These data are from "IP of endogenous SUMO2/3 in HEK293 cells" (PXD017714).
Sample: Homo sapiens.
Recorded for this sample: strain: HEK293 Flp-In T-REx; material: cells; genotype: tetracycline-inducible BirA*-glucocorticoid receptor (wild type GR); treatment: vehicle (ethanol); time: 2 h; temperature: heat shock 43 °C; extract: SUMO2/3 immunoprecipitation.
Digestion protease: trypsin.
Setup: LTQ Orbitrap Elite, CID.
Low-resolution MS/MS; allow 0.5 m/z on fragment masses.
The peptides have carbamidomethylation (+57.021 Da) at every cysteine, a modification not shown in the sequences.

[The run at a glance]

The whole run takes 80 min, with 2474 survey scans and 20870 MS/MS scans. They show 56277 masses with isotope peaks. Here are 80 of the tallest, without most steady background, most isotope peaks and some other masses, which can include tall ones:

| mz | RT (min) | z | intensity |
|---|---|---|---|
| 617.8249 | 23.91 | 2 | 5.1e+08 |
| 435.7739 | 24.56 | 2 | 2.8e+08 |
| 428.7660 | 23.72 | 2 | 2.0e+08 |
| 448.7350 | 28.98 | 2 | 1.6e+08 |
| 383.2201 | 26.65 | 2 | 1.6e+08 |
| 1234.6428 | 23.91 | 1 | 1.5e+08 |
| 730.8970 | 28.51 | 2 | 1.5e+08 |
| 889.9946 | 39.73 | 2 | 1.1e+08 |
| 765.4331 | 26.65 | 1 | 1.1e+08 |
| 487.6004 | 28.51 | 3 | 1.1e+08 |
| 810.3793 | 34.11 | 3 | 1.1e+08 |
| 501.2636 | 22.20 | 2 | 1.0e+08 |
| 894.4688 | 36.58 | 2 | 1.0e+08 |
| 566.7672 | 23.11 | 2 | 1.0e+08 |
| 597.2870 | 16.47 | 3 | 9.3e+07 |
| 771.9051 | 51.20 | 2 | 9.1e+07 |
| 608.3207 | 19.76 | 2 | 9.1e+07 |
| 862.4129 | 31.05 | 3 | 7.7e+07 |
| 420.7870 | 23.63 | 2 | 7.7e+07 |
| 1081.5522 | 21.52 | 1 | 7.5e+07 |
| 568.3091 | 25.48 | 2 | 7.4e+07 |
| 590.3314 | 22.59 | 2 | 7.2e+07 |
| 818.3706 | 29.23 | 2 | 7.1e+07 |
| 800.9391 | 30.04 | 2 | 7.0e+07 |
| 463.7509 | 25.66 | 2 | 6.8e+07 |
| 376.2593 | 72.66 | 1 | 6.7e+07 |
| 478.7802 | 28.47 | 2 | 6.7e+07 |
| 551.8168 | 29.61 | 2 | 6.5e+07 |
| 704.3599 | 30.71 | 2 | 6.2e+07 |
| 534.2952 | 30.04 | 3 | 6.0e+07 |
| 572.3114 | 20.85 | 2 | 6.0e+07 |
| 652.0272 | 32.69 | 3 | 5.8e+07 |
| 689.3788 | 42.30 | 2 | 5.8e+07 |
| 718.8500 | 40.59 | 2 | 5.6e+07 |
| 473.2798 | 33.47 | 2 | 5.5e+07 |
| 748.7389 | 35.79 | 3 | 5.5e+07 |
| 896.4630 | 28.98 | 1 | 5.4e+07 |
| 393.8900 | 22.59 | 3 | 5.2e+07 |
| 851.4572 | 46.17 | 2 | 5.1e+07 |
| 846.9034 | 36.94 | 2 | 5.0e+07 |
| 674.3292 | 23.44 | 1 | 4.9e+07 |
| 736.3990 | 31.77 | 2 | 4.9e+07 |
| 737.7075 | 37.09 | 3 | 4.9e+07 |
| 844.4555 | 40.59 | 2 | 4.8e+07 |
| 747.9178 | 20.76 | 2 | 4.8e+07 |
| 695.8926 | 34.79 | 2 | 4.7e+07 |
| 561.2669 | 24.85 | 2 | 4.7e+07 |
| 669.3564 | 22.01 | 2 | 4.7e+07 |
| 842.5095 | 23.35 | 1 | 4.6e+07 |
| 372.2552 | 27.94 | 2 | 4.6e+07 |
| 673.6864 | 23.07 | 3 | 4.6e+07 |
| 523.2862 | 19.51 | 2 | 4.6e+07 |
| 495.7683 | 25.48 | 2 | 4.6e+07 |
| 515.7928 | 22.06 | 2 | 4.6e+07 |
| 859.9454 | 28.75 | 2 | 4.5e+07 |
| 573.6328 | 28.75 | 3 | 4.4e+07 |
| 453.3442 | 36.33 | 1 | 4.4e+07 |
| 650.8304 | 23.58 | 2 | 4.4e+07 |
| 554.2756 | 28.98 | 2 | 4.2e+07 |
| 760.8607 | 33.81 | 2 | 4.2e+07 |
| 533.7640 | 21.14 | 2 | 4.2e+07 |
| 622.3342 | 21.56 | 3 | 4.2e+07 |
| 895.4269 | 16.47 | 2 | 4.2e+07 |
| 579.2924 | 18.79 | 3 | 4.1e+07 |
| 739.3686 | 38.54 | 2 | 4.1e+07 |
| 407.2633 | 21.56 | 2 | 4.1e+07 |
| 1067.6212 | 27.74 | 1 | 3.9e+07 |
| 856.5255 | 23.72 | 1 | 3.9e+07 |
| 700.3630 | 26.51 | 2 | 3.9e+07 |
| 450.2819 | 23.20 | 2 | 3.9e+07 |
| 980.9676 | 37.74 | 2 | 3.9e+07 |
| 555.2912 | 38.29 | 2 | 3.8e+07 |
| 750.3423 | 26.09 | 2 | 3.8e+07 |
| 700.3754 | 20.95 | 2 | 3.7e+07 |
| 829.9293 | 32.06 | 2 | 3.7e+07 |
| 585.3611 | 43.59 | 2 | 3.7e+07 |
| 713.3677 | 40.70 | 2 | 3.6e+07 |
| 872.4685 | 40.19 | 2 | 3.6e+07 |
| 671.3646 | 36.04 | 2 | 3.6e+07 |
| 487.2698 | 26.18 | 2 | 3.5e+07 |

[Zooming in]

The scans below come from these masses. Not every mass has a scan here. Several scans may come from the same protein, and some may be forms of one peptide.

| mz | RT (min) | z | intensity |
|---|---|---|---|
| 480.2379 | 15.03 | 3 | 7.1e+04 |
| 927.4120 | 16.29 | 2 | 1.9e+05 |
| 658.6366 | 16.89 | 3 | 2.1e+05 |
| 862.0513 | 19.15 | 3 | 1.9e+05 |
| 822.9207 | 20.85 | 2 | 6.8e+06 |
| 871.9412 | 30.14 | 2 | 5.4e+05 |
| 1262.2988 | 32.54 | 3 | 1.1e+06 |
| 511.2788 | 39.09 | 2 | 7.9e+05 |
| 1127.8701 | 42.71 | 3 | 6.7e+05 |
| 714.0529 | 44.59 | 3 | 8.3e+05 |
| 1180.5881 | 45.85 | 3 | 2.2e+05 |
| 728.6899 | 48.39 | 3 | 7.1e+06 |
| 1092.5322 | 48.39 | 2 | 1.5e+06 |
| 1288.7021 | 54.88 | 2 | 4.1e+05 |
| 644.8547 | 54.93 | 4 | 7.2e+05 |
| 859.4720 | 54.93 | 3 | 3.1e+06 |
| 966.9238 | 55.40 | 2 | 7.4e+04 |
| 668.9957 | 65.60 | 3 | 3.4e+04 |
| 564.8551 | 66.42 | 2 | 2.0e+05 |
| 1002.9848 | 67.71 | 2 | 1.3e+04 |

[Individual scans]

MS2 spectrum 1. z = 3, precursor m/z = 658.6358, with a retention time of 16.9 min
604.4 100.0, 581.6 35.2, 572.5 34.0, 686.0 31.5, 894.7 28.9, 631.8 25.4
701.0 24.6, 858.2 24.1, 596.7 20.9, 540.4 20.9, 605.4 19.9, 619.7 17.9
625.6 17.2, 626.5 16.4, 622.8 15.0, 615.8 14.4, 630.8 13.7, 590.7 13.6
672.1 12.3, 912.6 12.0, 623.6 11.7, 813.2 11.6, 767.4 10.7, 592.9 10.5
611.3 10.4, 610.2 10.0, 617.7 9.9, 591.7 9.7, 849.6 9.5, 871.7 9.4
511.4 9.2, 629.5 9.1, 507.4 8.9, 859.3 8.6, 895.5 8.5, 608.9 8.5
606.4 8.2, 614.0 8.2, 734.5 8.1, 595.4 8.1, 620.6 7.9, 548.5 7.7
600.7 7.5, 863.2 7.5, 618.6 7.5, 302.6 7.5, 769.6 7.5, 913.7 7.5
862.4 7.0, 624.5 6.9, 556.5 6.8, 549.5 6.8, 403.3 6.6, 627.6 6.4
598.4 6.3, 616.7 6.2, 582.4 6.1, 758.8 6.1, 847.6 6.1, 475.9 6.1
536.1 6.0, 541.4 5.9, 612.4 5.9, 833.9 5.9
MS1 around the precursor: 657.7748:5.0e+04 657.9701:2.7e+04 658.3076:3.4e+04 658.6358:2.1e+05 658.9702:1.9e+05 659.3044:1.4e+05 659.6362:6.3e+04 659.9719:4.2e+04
Assignments: 302.6 is y6++ | 767.4 is y7+ +Y | 548.5 is y10++ +AEQ | 701.0 is y13++ +PAH | 769.6 is y14++ +H | 813.2 is y15++ +S | 894.7 is y16++ +Y | 475.9 is b9++ | 540.4 is b10++ +E | 686.0 is b12++ +QY | 734.5 is b13++ +P | 507.4 is y5+ or y14-H2O+++ | 604.4 is y6+ or b11++
Top hit: SVYSHPAHAEQYPGGM(ox)AR
Confidence: almost certain, 99%
Competing matches: n/a
Source protein: Forkhead box protein C1 (FOXC1, Q12948)

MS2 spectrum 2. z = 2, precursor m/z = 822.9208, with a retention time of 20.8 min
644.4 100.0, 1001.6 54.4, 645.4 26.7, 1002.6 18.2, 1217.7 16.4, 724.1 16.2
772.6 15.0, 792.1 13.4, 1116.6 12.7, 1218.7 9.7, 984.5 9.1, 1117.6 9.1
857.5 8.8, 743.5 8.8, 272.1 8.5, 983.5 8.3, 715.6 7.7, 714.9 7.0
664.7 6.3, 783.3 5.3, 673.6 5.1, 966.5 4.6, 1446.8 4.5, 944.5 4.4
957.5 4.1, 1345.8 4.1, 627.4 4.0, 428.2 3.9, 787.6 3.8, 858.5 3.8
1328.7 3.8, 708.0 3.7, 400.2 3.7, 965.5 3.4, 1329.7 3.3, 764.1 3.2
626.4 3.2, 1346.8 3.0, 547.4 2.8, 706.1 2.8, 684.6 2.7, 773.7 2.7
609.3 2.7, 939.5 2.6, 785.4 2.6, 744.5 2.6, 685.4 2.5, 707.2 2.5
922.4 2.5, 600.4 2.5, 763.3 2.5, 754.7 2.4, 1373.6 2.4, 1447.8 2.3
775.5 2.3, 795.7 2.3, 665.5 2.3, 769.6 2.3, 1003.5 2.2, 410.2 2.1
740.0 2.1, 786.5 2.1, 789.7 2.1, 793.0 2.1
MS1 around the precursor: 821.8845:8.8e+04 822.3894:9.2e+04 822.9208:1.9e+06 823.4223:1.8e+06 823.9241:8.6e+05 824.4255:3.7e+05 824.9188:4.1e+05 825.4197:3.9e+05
Assignments: 272.1 is y2+ +PR | 644.4 is y5+ +DTR | 715.6 is y6+ +A | 1001.6 is b10+ | 1116.6 is b11+ +D | 1217.7 is b12+ +T | 1373.6 is b13+ +R | 626.4 is y5-H2O+ | 627.4 is y5-NH3+ | 983.5 is b10-H2O+ | 984.5 is b10-NH3+ | 1345.8 is a13+ | 645.4 is y5+ isotope | 1002.6 is b10+ isotope | 1117.6 is b11+ isotope | 1218.7 is b12+ isotope
Top hit: M(ox)GRAGPRSTADTRPR
Confidence: highly likely, 85%
Competing matches: n/a
Source protein: Uncharacterized protein CSNK1G2-AS1 (CSNK1G2-AS1, Q8NCQ2)

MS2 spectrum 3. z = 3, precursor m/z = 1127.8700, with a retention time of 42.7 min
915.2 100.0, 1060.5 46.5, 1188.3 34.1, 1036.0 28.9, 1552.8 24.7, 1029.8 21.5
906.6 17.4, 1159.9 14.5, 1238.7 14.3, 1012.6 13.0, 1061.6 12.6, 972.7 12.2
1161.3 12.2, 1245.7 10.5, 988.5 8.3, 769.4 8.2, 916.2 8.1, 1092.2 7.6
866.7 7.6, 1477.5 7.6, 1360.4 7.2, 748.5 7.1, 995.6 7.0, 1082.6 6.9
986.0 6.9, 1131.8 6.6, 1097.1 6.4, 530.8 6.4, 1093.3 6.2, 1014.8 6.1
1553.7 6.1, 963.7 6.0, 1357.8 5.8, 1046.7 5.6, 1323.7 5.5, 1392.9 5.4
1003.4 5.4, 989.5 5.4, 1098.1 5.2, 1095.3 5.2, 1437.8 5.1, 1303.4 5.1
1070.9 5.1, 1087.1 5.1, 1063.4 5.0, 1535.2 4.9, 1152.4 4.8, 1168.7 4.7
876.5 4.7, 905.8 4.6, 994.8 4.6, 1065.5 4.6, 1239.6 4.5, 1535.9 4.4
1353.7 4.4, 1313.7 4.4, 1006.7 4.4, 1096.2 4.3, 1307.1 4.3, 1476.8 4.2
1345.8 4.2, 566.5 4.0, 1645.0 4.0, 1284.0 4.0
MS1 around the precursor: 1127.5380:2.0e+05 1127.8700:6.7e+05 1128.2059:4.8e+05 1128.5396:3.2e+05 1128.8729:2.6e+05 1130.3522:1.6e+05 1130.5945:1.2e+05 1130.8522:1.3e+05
Assignments: 748.5 is y6+ | 876.5 is y7+ +Q | 1060.5 is y9+ +PS | 1131.8 is y10+ +A | 566.5 is y10++ | 1245.7 is y11+ +N | 866.7 is y16++ | 915.2 is y17++ +P | 972.7 is y18++ +D | 1029.8 is y19++ +N | 1159.9 is y21++ +PY | 1188.3 is y22++ +G | 1238.7 is y23++ +T | 1476.8 is y27++ | 1006.7 is b9+ | 1063.4 is b10+ +G | 1323.7 is b12+ +PY | 1437.8 is b13+ +N | 1552.8 is b14+ +D | 1161.3 is b22++ | 1345.8 is b26++ | 988.5 is b9-H2O+ | 1061.6 is y9+ isotope | 1553.7 is b14+ isotope
Top hit: LESVSFNQTGPYNDPPGNAFNAPSQGLQFQR selected as M+1
Confidence: highly likely, 85%
Competing matches: n/a
Source protein: Pre-mRNA cleavage complex 2 protein Pcf11 (PCF11, O94913)

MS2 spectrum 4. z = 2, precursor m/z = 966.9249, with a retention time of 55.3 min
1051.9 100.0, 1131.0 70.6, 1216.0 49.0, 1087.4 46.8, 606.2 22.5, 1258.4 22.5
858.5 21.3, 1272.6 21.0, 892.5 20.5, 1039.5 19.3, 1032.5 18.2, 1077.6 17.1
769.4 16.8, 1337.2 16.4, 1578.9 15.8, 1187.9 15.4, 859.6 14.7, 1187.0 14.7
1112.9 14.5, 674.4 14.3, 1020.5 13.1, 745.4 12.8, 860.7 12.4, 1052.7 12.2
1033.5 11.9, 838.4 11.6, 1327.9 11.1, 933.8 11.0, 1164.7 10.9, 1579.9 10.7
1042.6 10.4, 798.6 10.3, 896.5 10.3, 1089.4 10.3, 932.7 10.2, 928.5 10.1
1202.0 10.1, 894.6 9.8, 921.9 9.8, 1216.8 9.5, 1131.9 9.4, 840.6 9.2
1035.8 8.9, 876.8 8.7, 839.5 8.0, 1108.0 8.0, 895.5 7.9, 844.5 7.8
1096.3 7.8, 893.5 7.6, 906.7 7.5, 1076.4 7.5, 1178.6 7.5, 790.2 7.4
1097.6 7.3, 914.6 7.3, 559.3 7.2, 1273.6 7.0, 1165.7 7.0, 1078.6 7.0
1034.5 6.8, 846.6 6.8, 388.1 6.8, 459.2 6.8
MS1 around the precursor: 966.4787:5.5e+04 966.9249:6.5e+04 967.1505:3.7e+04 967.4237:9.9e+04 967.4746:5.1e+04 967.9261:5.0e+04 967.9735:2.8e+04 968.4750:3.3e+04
Assignments: 1077.6 is y8+ | 1164.7 is y9+ +S | 1327.9 is y10+ +Y | 388.1 is b3+ +(pyro)-QEM(ox) | 459.2 is b4+ +A | 606.2 is b5+ +F | 769.4 is b6+ +Y | 838.4 is b7-H2O+ | 1178.6 is b10-NH3+ | 839.5 is b7-H2O+ isotope | 1078.6 is y8+ isotope | 1165.7 is y9+ isotope
Top hit: (pyro)-QEM(ox)AFYSLPEFEEWK
Confidence: highly likely, 90%
Competing matches: n/a
Source protein: DNA topoisomerase 2-alpha (TOP2A, P11388)

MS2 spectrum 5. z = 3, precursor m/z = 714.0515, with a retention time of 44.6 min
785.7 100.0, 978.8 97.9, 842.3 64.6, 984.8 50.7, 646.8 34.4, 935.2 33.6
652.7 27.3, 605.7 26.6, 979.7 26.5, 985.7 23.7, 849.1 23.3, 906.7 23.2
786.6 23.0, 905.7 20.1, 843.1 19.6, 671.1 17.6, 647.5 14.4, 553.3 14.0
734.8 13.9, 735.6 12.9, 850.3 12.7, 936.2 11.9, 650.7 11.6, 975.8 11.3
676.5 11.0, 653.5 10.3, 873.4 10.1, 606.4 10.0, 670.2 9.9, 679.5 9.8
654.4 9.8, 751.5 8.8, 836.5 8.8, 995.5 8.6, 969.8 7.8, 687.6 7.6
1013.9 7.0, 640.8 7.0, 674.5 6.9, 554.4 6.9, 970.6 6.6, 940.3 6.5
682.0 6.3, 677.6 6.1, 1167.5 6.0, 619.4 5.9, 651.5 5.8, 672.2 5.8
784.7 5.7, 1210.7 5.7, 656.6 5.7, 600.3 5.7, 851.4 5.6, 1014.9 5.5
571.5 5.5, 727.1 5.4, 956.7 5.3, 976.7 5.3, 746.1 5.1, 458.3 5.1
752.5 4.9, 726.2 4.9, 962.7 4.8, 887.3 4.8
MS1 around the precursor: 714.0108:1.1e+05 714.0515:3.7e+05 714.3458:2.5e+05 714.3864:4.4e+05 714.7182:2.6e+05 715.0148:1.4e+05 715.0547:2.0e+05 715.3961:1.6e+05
Assignments: 553.3 is y4+ | 751.5 is y6+ +VV | 671.1 is y11++ | 734.8 is y12++ +Q | 785.7 is y13++ +T | 842.3 is y14++ +I | 906.7 is y15++ +E | 935.2 is y16++ +G | 978.8 is y17++ +S | 676.5 is y18+++ +A | 571.5 is b6+ | 554.4 is y4+ isotope | 752.5 is y6+ isotope
Top hit: LASGEITQDDFLVVVHQIR
Confidence: almost certain, 99%
Competing matches: n/a
Source protein: Pre-mRNA cleavage complex 2 protein Pcf11 (PCF11, O94913)

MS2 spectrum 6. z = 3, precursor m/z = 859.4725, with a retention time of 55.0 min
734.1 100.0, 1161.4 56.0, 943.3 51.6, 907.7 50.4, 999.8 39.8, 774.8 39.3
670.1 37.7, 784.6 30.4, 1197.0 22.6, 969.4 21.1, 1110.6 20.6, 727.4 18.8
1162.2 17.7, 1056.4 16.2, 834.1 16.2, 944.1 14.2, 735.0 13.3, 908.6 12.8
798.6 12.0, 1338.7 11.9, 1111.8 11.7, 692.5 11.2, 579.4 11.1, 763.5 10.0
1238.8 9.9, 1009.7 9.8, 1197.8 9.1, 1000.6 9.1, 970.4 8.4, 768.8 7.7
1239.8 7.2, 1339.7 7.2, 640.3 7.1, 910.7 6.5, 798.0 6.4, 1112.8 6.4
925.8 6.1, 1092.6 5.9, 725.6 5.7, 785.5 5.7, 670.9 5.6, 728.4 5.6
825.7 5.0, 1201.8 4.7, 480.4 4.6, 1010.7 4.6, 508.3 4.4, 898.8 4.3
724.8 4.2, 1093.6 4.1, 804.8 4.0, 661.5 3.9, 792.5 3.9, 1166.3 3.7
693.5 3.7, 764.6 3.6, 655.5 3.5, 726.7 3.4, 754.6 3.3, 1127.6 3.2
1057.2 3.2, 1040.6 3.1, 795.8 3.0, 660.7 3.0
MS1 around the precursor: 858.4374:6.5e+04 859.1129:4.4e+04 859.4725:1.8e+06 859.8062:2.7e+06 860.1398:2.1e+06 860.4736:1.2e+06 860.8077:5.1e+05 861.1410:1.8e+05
Assignments: 640.3 is y5+ | 727.4 is y6+ +S | 969.4 is y8+ +LE | 1127.6 is y10+ +SA | 1338.7 is y12+ +PN | 670.1 is y12++ | 734.1 is y13++ +K | 784.6 is y14++ +T | 834.1 is y15++ +V | 907.7 is y16++ +F | 943.3 is y17++ +A | 999.8 is y18++ +L | 1056.4 is y19++ +L | 1161.4 is y21++ +PL | 774.8 is y21+++ | 1197.0 is y22++ +A | 579.4 is b6+ | 692.5 is b7+ +L | 763.5 is b8+ +A | 910.7 is b9+ +F | 1009.7 is b10+ +V | 1110.6 is b11+ +T | 1238.8 is b12+ +K | 925.8 is b18++ | 1166.3 is b22++ | 1201.8 is b23++ +A | 693.5 is b7+ isotope | 728.4 is y6+ isotope | 764.6 is b8+ isotope | 970.4 is y8+ isotope | 1010.7 is b10+ isotope | 1111.8 is b11+ isotope | 1239.8 is b12+ isotope | 1339.7 is y12+ isotope
Top hit: ALAPLLLAFVTKPNSALESCSFAR
Confidence: almost certain, 99%
Competing matches: n/a
Source protein: Ran GTPase-activating protein 1 (RANGAP1, P46060)

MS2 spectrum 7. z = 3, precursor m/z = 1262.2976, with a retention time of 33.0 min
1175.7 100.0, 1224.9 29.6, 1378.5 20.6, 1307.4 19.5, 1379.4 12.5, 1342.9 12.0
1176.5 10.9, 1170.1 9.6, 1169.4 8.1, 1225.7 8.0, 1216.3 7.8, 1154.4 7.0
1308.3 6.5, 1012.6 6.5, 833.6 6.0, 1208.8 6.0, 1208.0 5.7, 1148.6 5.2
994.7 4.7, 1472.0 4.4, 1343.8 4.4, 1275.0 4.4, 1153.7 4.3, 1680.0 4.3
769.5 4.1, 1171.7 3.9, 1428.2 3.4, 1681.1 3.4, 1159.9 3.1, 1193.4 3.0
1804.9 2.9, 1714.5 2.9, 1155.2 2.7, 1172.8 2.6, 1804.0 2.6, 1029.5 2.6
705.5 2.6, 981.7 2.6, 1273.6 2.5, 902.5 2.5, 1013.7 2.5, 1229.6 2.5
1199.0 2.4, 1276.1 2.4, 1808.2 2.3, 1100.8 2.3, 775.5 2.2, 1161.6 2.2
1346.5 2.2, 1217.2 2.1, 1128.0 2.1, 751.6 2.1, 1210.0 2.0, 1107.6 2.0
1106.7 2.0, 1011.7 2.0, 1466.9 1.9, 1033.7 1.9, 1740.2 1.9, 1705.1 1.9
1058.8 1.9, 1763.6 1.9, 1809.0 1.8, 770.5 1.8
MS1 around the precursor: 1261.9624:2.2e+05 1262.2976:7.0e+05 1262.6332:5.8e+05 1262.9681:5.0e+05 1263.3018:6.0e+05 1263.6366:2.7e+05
Assignments: 705.5 is y6+ | 833.6 is y7+ +K | 1106.7 is y10+ +SAD | 1804.0 is y18+ | 1307.4 is y27++ | 1342.9 is y28++ +A | 1378.5 is y29++ +A | 1175.7 is y37+++ | 1029.5 is b10+ | 1171.7 is b12+ +AA | 1169.4 is y37-H2O+++ | 1153.7 is b12-H2O+ | 1172.8 is b12+ isotope
Top hit: IFPPETSASVAATPPPSTASAPAAVNSSASADKPLSNM(ox)K selected as M+1
Confidence: about even, 50%
Competing matches: IFPPETSASVAATPPPSTASAPAAVN(deam)SSASADKPLSNM(ox)K - less likely, 15%
Source protein: Poly [ADP-ribose] polymerase 1 (PARP1, P09874), if the peptide is right

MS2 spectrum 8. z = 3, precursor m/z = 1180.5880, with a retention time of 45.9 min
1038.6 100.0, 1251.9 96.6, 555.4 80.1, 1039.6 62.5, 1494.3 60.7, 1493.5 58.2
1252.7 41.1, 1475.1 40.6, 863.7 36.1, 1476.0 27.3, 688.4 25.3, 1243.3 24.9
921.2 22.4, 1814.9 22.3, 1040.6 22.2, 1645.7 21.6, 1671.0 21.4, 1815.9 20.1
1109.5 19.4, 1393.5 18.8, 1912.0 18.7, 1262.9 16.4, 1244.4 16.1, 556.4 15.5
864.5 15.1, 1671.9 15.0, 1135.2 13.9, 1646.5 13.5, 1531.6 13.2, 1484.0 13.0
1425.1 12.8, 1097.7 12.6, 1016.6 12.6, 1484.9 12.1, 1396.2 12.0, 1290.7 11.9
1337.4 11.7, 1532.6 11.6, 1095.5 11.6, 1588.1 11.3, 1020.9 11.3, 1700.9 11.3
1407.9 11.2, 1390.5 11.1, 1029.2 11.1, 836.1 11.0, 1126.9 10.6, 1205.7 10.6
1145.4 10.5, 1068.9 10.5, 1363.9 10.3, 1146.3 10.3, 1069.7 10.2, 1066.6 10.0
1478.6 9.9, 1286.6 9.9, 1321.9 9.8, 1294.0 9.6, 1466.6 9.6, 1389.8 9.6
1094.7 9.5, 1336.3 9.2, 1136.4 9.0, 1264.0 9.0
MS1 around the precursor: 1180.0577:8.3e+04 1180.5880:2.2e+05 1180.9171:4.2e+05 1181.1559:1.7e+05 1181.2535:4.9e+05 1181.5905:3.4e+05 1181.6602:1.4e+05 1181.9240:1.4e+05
Assignments: 555.4 is y5+ | 1038.6 is y10+ | 863.7 is y16++ | 921.2 is y17++ +D | 1029.2 is y19++ +TD | 1262.9 is y23++ | 1393.5 is y25++ +NF | 1475.1 is y26++ +Y | 1531.6 is y27++ +I | 1588.1 is y28++ +L | 1645.7 is y29++ +D | 1135.2 is y30+++ +L | 1016.6 is b8+ | 1814.9 is b15+ | 1251.9 is b21++ | 1493.5 is b26++ | 1389.8 is y14-NH3+ | 1205.7 is a10+ | 556.4 is y5+ isotope | 1039.6 is y10+ isotope | 1815.9 is b15+ isotope
Top hit: HLDLIYNFGCHLTDDYRPGVDPALSDPVLAR
Confidence: highly likely, 90%
Competing matches: n/a
Source protein: Death domain-associated protein 6 (DAXX, Q9UER7)

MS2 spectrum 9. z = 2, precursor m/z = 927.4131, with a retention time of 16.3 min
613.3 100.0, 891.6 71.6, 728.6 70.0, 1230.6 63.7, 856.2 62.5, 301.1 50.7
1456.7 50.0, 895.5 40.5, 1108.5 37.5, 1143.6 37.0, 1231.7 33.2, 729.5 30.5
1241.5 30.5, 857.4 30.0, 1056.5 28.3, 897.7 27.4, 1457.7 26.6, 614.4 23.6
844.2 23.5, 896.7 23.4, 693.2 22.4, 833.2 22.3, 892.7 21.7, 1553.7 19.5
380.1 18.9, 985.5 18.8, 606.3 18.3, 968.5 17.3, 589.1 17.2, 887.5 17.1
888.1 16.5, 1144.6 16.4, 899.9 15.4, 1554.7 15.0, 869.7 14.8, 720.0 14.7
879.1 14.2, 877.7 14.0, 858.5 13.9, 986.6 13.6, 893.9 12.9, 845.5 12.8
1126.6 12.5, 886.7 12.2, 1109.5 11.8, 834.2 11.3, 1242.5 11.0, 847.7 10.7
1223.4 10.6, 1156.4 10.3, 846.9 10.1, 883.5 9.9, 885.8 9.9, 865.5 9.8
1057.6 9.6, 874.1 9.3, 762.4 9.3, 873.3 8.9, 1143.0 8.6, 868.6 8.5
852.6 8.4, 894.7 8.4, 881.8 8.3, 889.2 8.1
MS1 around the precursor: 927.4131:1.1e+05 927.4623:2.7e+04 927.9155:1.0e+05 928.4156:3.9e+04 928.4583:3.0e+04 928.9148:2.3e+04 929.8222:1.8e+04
Assignments: 301.1 is y3+ +PGK | 613.3 is y6+ +PSQ | 985.5 is y9+ +QED | 1056.5 is y10+ +A | 1143.6 is y11+ +S | 1230.6 is y12+ +S | 1456.7 is y14+ +PE | 1241.5 is b12+ | 1553.7 is b15+ +PSQ | 968.5 is y9-NH3+ | 380.1 is b4-H2O+ | 606.3 is b6-H2O+ | 693.2 is b7-H2O+ | 1108.5 is b11-H2O+ | 1223.4 is b12-H2O+ | 728.6 is y14++ or y7+ | 1126.6 is b11+ or y11-NH3+ | 614.4 is y6+ isotope | 986.6 is y9+ isotope | 1057.6 is y10+ isotope | 1144.6 is y11+ isotope | 1231.7 is y12+ isotope | 1242.5 is b12+ isotope | 1457.7 is y14+ isotope | 1554.7 is b15+ isotope
Top hit: EPGNPESSAQEDPSQPGK
Confidence: almost certain, 99%
Competing matches: n/a
Source protein: Class E basic helix-loop-helix protein 41 (BHLHE41, Q9C0J9)

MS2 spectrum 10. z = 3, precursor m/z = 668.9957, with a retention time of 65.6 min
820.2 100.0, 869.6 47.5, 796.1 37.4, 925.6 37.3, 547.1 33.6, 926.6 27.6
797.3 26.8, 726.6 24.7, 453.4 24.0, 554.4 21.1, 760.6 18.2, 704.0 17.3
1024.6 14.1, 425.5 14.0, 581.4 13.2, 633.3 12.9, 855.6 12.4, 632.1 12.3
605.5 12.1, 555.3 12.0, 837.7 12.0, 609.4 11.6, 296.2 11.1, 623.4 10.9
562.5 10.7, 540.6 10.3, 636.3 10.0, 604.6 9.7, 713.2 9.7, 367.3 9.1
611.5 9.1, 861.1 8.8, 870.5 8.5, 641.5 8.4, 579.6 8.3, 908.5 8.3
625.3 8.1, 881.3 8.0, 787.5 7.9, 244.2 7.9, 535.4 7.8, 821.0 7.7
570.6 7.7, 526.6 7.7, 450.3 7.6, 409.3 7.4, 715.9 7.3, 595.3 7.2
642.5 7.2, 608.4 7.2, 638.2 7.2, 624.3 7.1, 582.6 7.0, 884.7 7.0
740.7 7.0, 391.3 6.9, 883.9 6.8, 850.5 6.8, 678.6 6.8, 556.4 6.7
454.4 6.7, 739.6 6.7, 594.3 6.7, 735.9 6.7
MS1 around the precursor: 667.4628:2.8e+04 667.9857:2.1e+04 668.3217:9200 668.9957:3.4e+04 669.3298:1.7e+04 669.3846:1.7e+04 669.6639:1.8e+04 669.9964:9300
Assignments: 244.2 is y2+ +PK | 391.3 is y3+ +F | 554.4 is y4+ +Y | 925.6 is y7+ +QQD | 1024.6 is y8+ +V | 704.0 is y11++ +NHM | 760.6 is y12++ +L | 796.1 is y13++ +A | 869.6 is y14++ +M(ox) | 850.5 is b8+ | 726.6 is b13++ | 908.5 is y7-NH3+ | 581.4 is b6-H2O+ | 926.6 is y7+ isotope
Top hit: GPLM(ox)ALNHMVQQDYFPK
Confidence: almost certain, 99%
Competing matches: n/a
Source protein: Ran GTPase-activating protein 1 (RANGAP1, P46060)

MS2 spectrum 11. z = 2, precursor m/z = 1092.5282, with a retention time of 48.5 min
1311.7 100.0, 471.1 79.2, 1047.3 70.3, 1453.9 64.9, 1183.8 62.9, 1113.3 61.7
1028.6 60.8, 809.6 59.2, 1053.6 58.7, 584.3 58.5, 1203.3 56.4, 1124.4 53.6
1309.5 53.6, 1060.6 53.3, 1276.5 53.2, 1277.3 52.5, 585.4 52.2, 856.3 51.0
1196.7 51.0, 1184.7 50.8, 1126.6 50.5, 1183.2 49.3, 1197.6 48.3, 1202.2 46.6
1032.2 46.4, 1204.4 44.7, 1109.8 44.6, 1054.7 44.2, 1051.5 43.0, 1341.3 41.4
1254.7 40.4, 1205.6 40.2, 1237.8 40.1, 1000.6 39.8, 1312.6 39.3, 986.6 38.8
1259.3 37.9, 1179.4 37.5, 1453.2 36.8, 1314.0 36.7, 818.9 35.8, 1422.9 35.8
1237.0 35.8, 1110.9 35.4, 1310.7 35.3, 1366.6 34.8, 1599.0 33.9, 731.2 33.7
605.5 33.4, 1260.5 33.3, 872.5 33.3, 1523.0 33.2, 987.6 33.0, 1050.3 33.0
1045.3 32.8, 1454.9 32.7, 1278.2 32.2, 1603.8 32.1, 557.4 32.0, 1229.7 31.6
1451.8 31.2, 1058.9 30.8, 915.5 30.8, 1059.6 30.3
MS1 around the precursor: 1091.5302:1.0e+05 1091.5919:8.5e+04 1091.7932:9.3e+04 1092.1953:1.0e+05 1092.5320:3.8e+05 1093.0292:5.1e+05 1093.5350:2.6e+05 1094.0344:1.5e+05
Assignments: 1000.6 is y10+ | 584.3 is b7+
Top hit: GPAAGTEEASELAEVPAAAGETR
Confidence: highly likely, 85%
Competing matches: n/a
Source protein: Homeobox protein HMX1 (HMX1, Q9NP08)

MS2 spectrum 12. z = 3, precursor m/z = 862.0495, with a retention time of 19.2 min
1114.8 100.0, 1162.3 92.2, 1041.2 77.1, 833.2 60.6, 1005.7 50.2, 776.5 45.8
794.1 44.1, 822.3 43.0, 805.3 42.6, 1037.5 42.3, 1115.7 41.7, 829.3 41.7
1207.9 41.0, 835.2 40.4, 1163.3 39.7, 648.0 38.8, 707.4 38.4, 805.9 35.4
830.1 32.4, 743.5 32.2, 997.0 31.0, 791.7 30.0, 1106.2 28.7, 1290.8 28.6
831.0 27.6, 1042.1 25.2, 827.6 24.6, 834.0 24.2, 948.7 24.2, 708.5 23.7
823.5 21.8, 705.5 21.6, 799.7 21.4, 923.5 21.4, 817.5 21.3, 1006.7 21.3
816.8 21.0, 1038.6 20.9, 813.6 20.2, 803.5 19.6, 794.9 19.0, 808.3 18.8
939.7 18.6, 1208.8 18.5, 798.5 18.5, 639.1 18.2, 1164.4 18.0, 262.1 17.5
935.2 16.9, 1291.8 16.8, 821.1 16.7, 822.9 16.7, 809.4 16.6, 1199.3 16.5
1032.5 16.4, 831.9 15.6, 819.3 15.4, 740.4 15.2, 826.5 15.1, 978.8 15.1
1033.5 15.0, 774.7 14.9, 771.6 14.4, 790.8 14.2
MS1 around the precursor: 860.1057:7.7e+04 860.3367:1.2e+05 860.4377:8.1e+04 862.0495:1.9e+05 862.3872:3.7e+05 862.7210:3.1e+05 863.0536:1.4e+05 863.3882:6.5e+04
Assignments: 262.1 is y2+ +SR | 707.4 is y6+ | 822.3 is y7+ +D | 923.5 is y8+ +T | 1037.5 is y9+ +N | 648.0 is y11++ +EK | 705.5 is y12++ +D | 791.7 is y14++ +GD | 948.7 is y17++ +ADK | 1005.7 is y18++ +N | 1041.2 is y19++ +A | 1114.8 is y20++ +F | 776.5 is y21+++ +V | 1207.9 is y22++ +S | 829.3 is y23+++ +A | 1290.8 is b13+ | 774.7 is b15++ +EK | 1162.3 is b22++ | 743.5 is y20+++ or b8-NH3+ | 939.7 is b18++ or y17-H2O++ | 1038.6 is y9+ isotope | 1291.8 is b13+ isotope
Top hit: VASVFANADKGDDEKNTDNSEDSR
Confidence: almost certain, 99%
Competing matches: n/a
Source protein: Protein polybromo-1 (PBRM1, Q86U86)

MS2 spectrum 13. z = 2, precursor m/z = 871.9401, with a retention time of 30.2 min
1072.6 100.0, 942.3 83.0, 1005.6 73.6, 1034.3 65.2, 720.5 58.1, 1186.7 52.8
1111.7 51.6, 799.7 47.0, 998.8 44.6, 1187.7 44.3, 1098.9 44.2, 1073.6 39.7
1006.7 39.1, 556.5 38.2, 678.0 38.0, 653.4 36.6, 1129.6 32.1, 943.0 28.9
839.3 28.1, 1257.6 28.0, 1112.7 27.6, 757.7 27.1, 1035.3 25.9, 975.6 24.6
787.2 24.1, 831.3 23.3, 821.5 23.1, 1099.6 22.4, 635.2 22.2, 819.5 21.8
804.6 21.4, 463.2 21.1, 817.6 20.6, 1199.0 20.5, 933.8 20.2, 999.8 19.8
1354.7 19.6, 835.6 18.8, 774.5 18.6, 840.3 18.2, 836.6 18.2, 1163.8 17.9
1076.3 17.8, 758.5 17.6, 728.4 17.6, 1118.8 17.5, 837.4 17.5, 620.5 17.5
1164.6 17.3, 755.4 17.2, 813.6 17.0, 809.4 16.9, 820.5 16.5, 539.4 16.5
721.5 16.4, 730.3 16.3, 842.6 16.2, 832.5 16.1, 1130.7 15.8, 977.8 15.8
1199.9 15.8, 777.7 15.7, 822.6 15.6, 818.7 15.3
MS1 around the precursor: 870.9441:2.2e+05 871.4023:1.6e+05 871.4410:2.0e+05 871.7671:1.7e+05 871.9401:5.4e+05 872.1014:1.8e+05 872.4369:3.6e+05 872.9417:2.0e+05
Assignments: 720.5 is y6+ | 821.5 is y7+ +T | 975.6 is y9+ +PG | 1072.6 is y10+ +P | 1129.6 is y11+ +G | 1186.7 is y12+ +G | 1257.6 is y13+ +A | 787.2 is y18++ | 1354.7 is y15-NH3+ | 539.4 is b8-H2O+ | 653.4 is b10-H2O+ | 721.5 is y6+ isotope | 822.6 is y7+ isotope | 1073.6 is y10+ isotope | 1130.7 is y11+ isotope | 1187.7 is y12+ isotope
Top hit: GLGGSGGAGGPPGTPYELAK
Confidence: almost certain, 99%
Competing matches: n/a
Source protein: Proline-rich protein 12 (PRR12, Q9ULL5)

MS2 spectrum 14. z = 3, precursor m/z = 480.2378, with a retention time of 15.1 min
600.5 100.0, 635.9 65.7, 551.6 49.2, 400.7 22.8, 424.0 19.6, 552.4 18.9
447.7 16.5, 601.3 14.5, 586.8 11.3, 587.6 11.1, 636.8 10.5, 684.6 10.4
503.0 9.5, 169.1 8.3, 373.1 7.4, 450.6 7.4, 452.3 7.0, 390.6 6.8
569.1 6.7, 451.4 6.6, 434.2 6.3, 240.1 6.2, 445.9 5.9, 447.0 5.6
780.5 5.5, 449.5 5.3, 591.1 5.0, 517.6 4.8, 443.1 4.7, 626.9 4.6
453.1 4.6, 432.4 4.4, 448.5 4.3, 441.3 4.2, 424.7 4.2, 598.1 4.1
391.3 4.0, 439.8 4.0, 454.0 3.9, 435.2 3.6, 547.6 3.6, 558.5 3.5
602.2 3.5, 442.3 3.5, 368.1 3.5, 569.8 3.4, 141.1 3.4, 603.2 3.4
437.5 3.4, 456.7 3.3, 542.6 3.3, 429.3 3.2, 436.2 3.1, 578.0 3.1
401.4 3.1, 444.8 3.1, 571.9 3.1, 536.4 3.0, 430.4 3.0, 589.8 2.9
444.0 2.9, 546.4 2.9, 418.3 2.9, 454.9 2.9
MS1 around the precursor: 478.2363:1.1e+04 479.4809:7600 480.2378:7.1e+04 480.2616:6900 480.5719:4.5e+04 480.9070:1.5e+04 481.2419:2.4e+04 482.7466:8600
Assignments: 373.1 is y3+ +PEK | 600.5 is y10++ | 400.7 is y10+++ | 635.9 is y11++ +A | 684.6 is y12++ +P | 169.1 is b2+ +AP | 240.1 is b3+ +A | 434.2 is b5+ +PP | 586.8 is y11-H3PO4++ | 141.1 is a2+ | 503.0 is y9-H3PO4++ or y8++ | 551.6 is y9++ or y10-H3PO4++ | 447.7 is p-H3PO4+++
Top hit: APAPPPKPET(ph)PEK
Confidence: highly likely, 90%
Competing matches: n/a
Source protein: Proline-rich protein 12 (PRR12, Q9ULL5)

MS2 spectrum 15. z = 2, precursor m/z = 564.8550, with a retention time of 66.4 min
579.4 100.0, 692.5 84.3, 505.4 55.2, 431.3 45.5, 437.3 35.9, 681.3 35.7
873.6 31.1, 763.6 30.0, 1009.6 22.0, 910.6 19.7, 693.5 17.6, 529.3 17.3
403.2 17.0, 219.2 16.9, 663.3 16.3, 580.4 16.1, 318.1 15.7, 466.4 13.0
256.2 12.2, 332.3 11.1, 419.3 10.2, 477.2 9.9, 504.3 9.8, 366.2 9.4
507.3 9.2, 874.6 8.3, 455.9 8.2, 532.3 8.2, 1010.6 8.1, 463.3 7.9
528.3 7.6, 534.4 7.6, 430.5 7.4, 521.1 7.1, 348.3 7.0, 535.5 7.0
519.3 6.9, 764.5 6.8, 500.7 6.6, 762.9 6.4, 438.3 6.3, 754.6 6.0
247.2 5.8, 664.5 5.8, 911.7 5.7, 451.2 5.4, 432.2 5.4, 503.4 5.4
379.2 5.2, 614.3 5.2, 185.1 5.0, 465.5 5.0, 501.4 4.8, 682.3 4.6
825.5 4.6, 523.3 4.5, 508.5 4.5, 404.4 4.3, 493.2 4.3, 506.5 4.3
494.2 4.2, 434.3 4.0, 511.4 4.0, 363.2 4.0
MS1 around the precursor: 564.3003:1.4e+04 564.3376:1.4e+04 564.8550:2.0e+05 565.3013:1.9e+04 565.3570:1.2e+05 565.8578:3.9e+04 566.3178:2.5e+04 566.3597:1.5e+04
Against scan 6, the neutral mass is about 1447.70 Da lighter. The peaks in common include that scan's b6+, b7+, b8+, b9+ and b10+.
Assignments: 219.2 is y2+ +VT | 366.2 is y3+ +F | 437.3 is y4+ +A | 663.3 is y6+ +LL | 873.6 is y8+ +PL | 185.1 is b2+ +AL | 256.2 is b3+ +A | 466.4 is b5+ +PL | 579.4 is b6+ +L | 692.5 is b7+ +L | 763.6 is b8+ +A | 910.6 is b9+ +F | 1009.6 is b10+ +V | 348.3 is y3-H2O+ | 419.3 is y4-H2O+ | 532.3 is y5-H2O+ | 580.4 is b6+ isotope | 693.5 is b7+ isotope | 764.5 is b8+ isotope | 874.6 is y8+ isotope | 911.7 is b9+ isotope | 1010.6 is b10+ isotope
Top hit: ALAPLLLAFVT
Confidence: almost certain, 99%
Competing matches: n/a
Source protein: Ran GTPase-activating protein 1 (RANGAP1, P46060)

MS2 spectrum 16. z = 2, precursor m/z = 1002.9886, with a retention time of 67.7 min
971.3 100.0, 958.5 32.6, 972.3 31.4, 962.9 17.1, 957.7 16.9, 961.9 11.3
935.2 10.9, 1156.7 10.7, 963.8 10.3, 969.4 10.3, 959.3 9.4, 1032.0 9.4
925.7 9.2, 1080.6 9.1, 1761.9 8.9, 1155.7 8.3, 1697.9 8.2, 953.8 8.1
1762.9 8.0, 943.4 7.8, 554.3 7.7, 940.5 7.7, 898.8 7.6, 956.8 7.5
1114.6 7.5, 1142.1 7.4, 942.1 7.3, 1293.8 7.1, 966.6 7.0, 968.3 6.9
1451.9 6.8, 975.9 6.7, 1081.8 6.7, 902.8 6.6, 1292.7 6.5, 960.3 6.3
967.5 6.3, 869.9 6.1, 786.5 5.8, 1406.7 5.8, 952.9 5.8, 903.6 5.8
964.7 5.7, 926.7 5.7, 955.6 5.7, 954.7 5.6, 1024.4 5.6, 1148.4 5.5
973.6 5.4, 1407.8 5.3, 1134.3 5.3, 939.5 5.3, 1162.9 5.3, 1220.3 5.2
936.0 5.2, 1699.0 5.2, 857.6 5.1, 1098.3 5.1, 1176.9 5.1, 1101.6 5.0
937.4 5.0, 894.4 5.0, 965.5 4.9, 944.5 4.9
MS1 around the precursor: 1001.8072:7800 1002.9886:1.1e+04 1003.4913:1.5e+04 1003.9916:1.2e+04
Assignments: 554.3 is y4+ | 925.7 is y7+ +QQD | 1155.7 is y9+ +MV | 1292.7 is y10+ +H | 1406.7 is y11+ +N | 1080.6 is b10+ | 1451.9 is b13+ +QQD | 1761.9 is b15+ +YF | 926.7 is y7+ isotope | 1407.8 is y11+ isotope | 1762.9 is b15+ isotope
Top hit: GPLM(ox)ALNHMVQQDYFPK
Confidence: highly likely, 85%
Competing matches: n/a
Source protein: Ran GTPase-activating protein 1 (RANGAP1, P46060)

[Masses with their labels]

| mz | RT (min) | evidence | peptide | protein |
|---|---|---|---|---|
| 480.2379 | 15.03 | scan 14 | APAPPPKPET(ph)PEK | PRR12 |
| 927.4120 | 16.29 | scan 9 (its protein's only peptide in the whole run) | EPGNPESSAQEDPSQPGK | BHLHE41 (rests on one peptide) |
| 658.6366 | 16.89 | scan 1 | SVYSHPAHAEQYPGGM(ox)AR | FOXC1 |
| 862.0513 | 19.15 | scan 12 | VASVFANADKGDDEKNTDNSEDSR | PBRM1 |
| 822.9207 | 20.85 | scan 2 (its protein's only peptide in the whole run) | M(ox)GRAGPRSTADTRPR | CSNK1G2-AS1 (rests on one peptide) |
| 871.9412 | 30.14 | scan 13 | GLGGSGGAGGPPGTPYELAK | PRR12 |
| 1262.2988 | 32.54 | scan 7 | IFPPETSASVAATPPPSTASAPAAVNSSASADKPLSNM(ox)K selected as M+1 (uncertain) | PARP1, if the peptide is right |
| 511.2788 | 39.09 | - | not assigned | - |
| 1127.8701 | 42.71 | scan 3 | LESVSFNQTGPYNDPPGNAFNAPSQGLQFQR selected as M+1 | PCF11 |
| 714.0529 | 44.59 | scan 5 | LASGEITQDDFLVVVHQIR | PCF11 |
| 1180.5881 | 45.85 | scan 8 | HLDLIYNFGCHLTDDYRPGVDPALSDPVLAR | DAXX |
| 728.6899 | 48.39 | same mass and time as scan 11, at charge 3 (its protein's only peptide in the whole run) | GPAAGTEEASELAEVPAAAGETR | HMX1 (rests on one peptide) |
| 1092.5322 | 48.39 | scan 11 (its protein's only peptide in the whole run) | GPAAGTEEASELAEVPAAAGETR | HMX1 (rests on one peptide) |
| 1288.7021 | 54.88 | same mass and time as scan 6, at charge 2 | ALAPLLLAFVTKPNSALESCSFAR | RANGAP1 |
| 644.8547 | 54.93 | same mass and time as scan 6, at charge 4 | ALAPLLLAFVTKPNSALESCSFAR | RANGAP1 |
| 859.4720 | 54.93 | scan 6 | ALAPLLLAFVTKPNSALESCSFAR | RANGAP1 |
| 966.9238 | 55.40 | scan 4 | (pyro)-QEM(ox)AFYSLPEFEEWK | TOP2A |
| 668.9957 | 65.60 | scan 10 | GPLM(ox)ALNHMVQQDYFPK | RANGAP1 |
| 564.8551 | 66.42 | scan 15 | ALAPLLLAFVT | RANGAP1 |
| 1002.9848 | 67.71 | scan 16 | GPLM(ox)ALNHMVQQDYFPK | RANGAP1 |

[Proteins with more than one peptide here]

- Scans 3 and 5: 2 peptides of Pre-mRNA cleavage complex 2 protein Pcf11 (PCF11, O94913). These scans cover residues 672-690 and 1124-1154 of its 1555 residues.
- Scans 6, 10, 15 and 16: 3 peptides of Ran GTPase-activating protein 1 (RANGAP1, P46060). These scans cover residues 537-577 of its 587 residues.
- Scans 13 and 14: 2 peptides of Proline-rich protein 12 (PRR12, Q9ULL5). These scans cover residues 673-692 and 1696-1708 of its 2036 residues.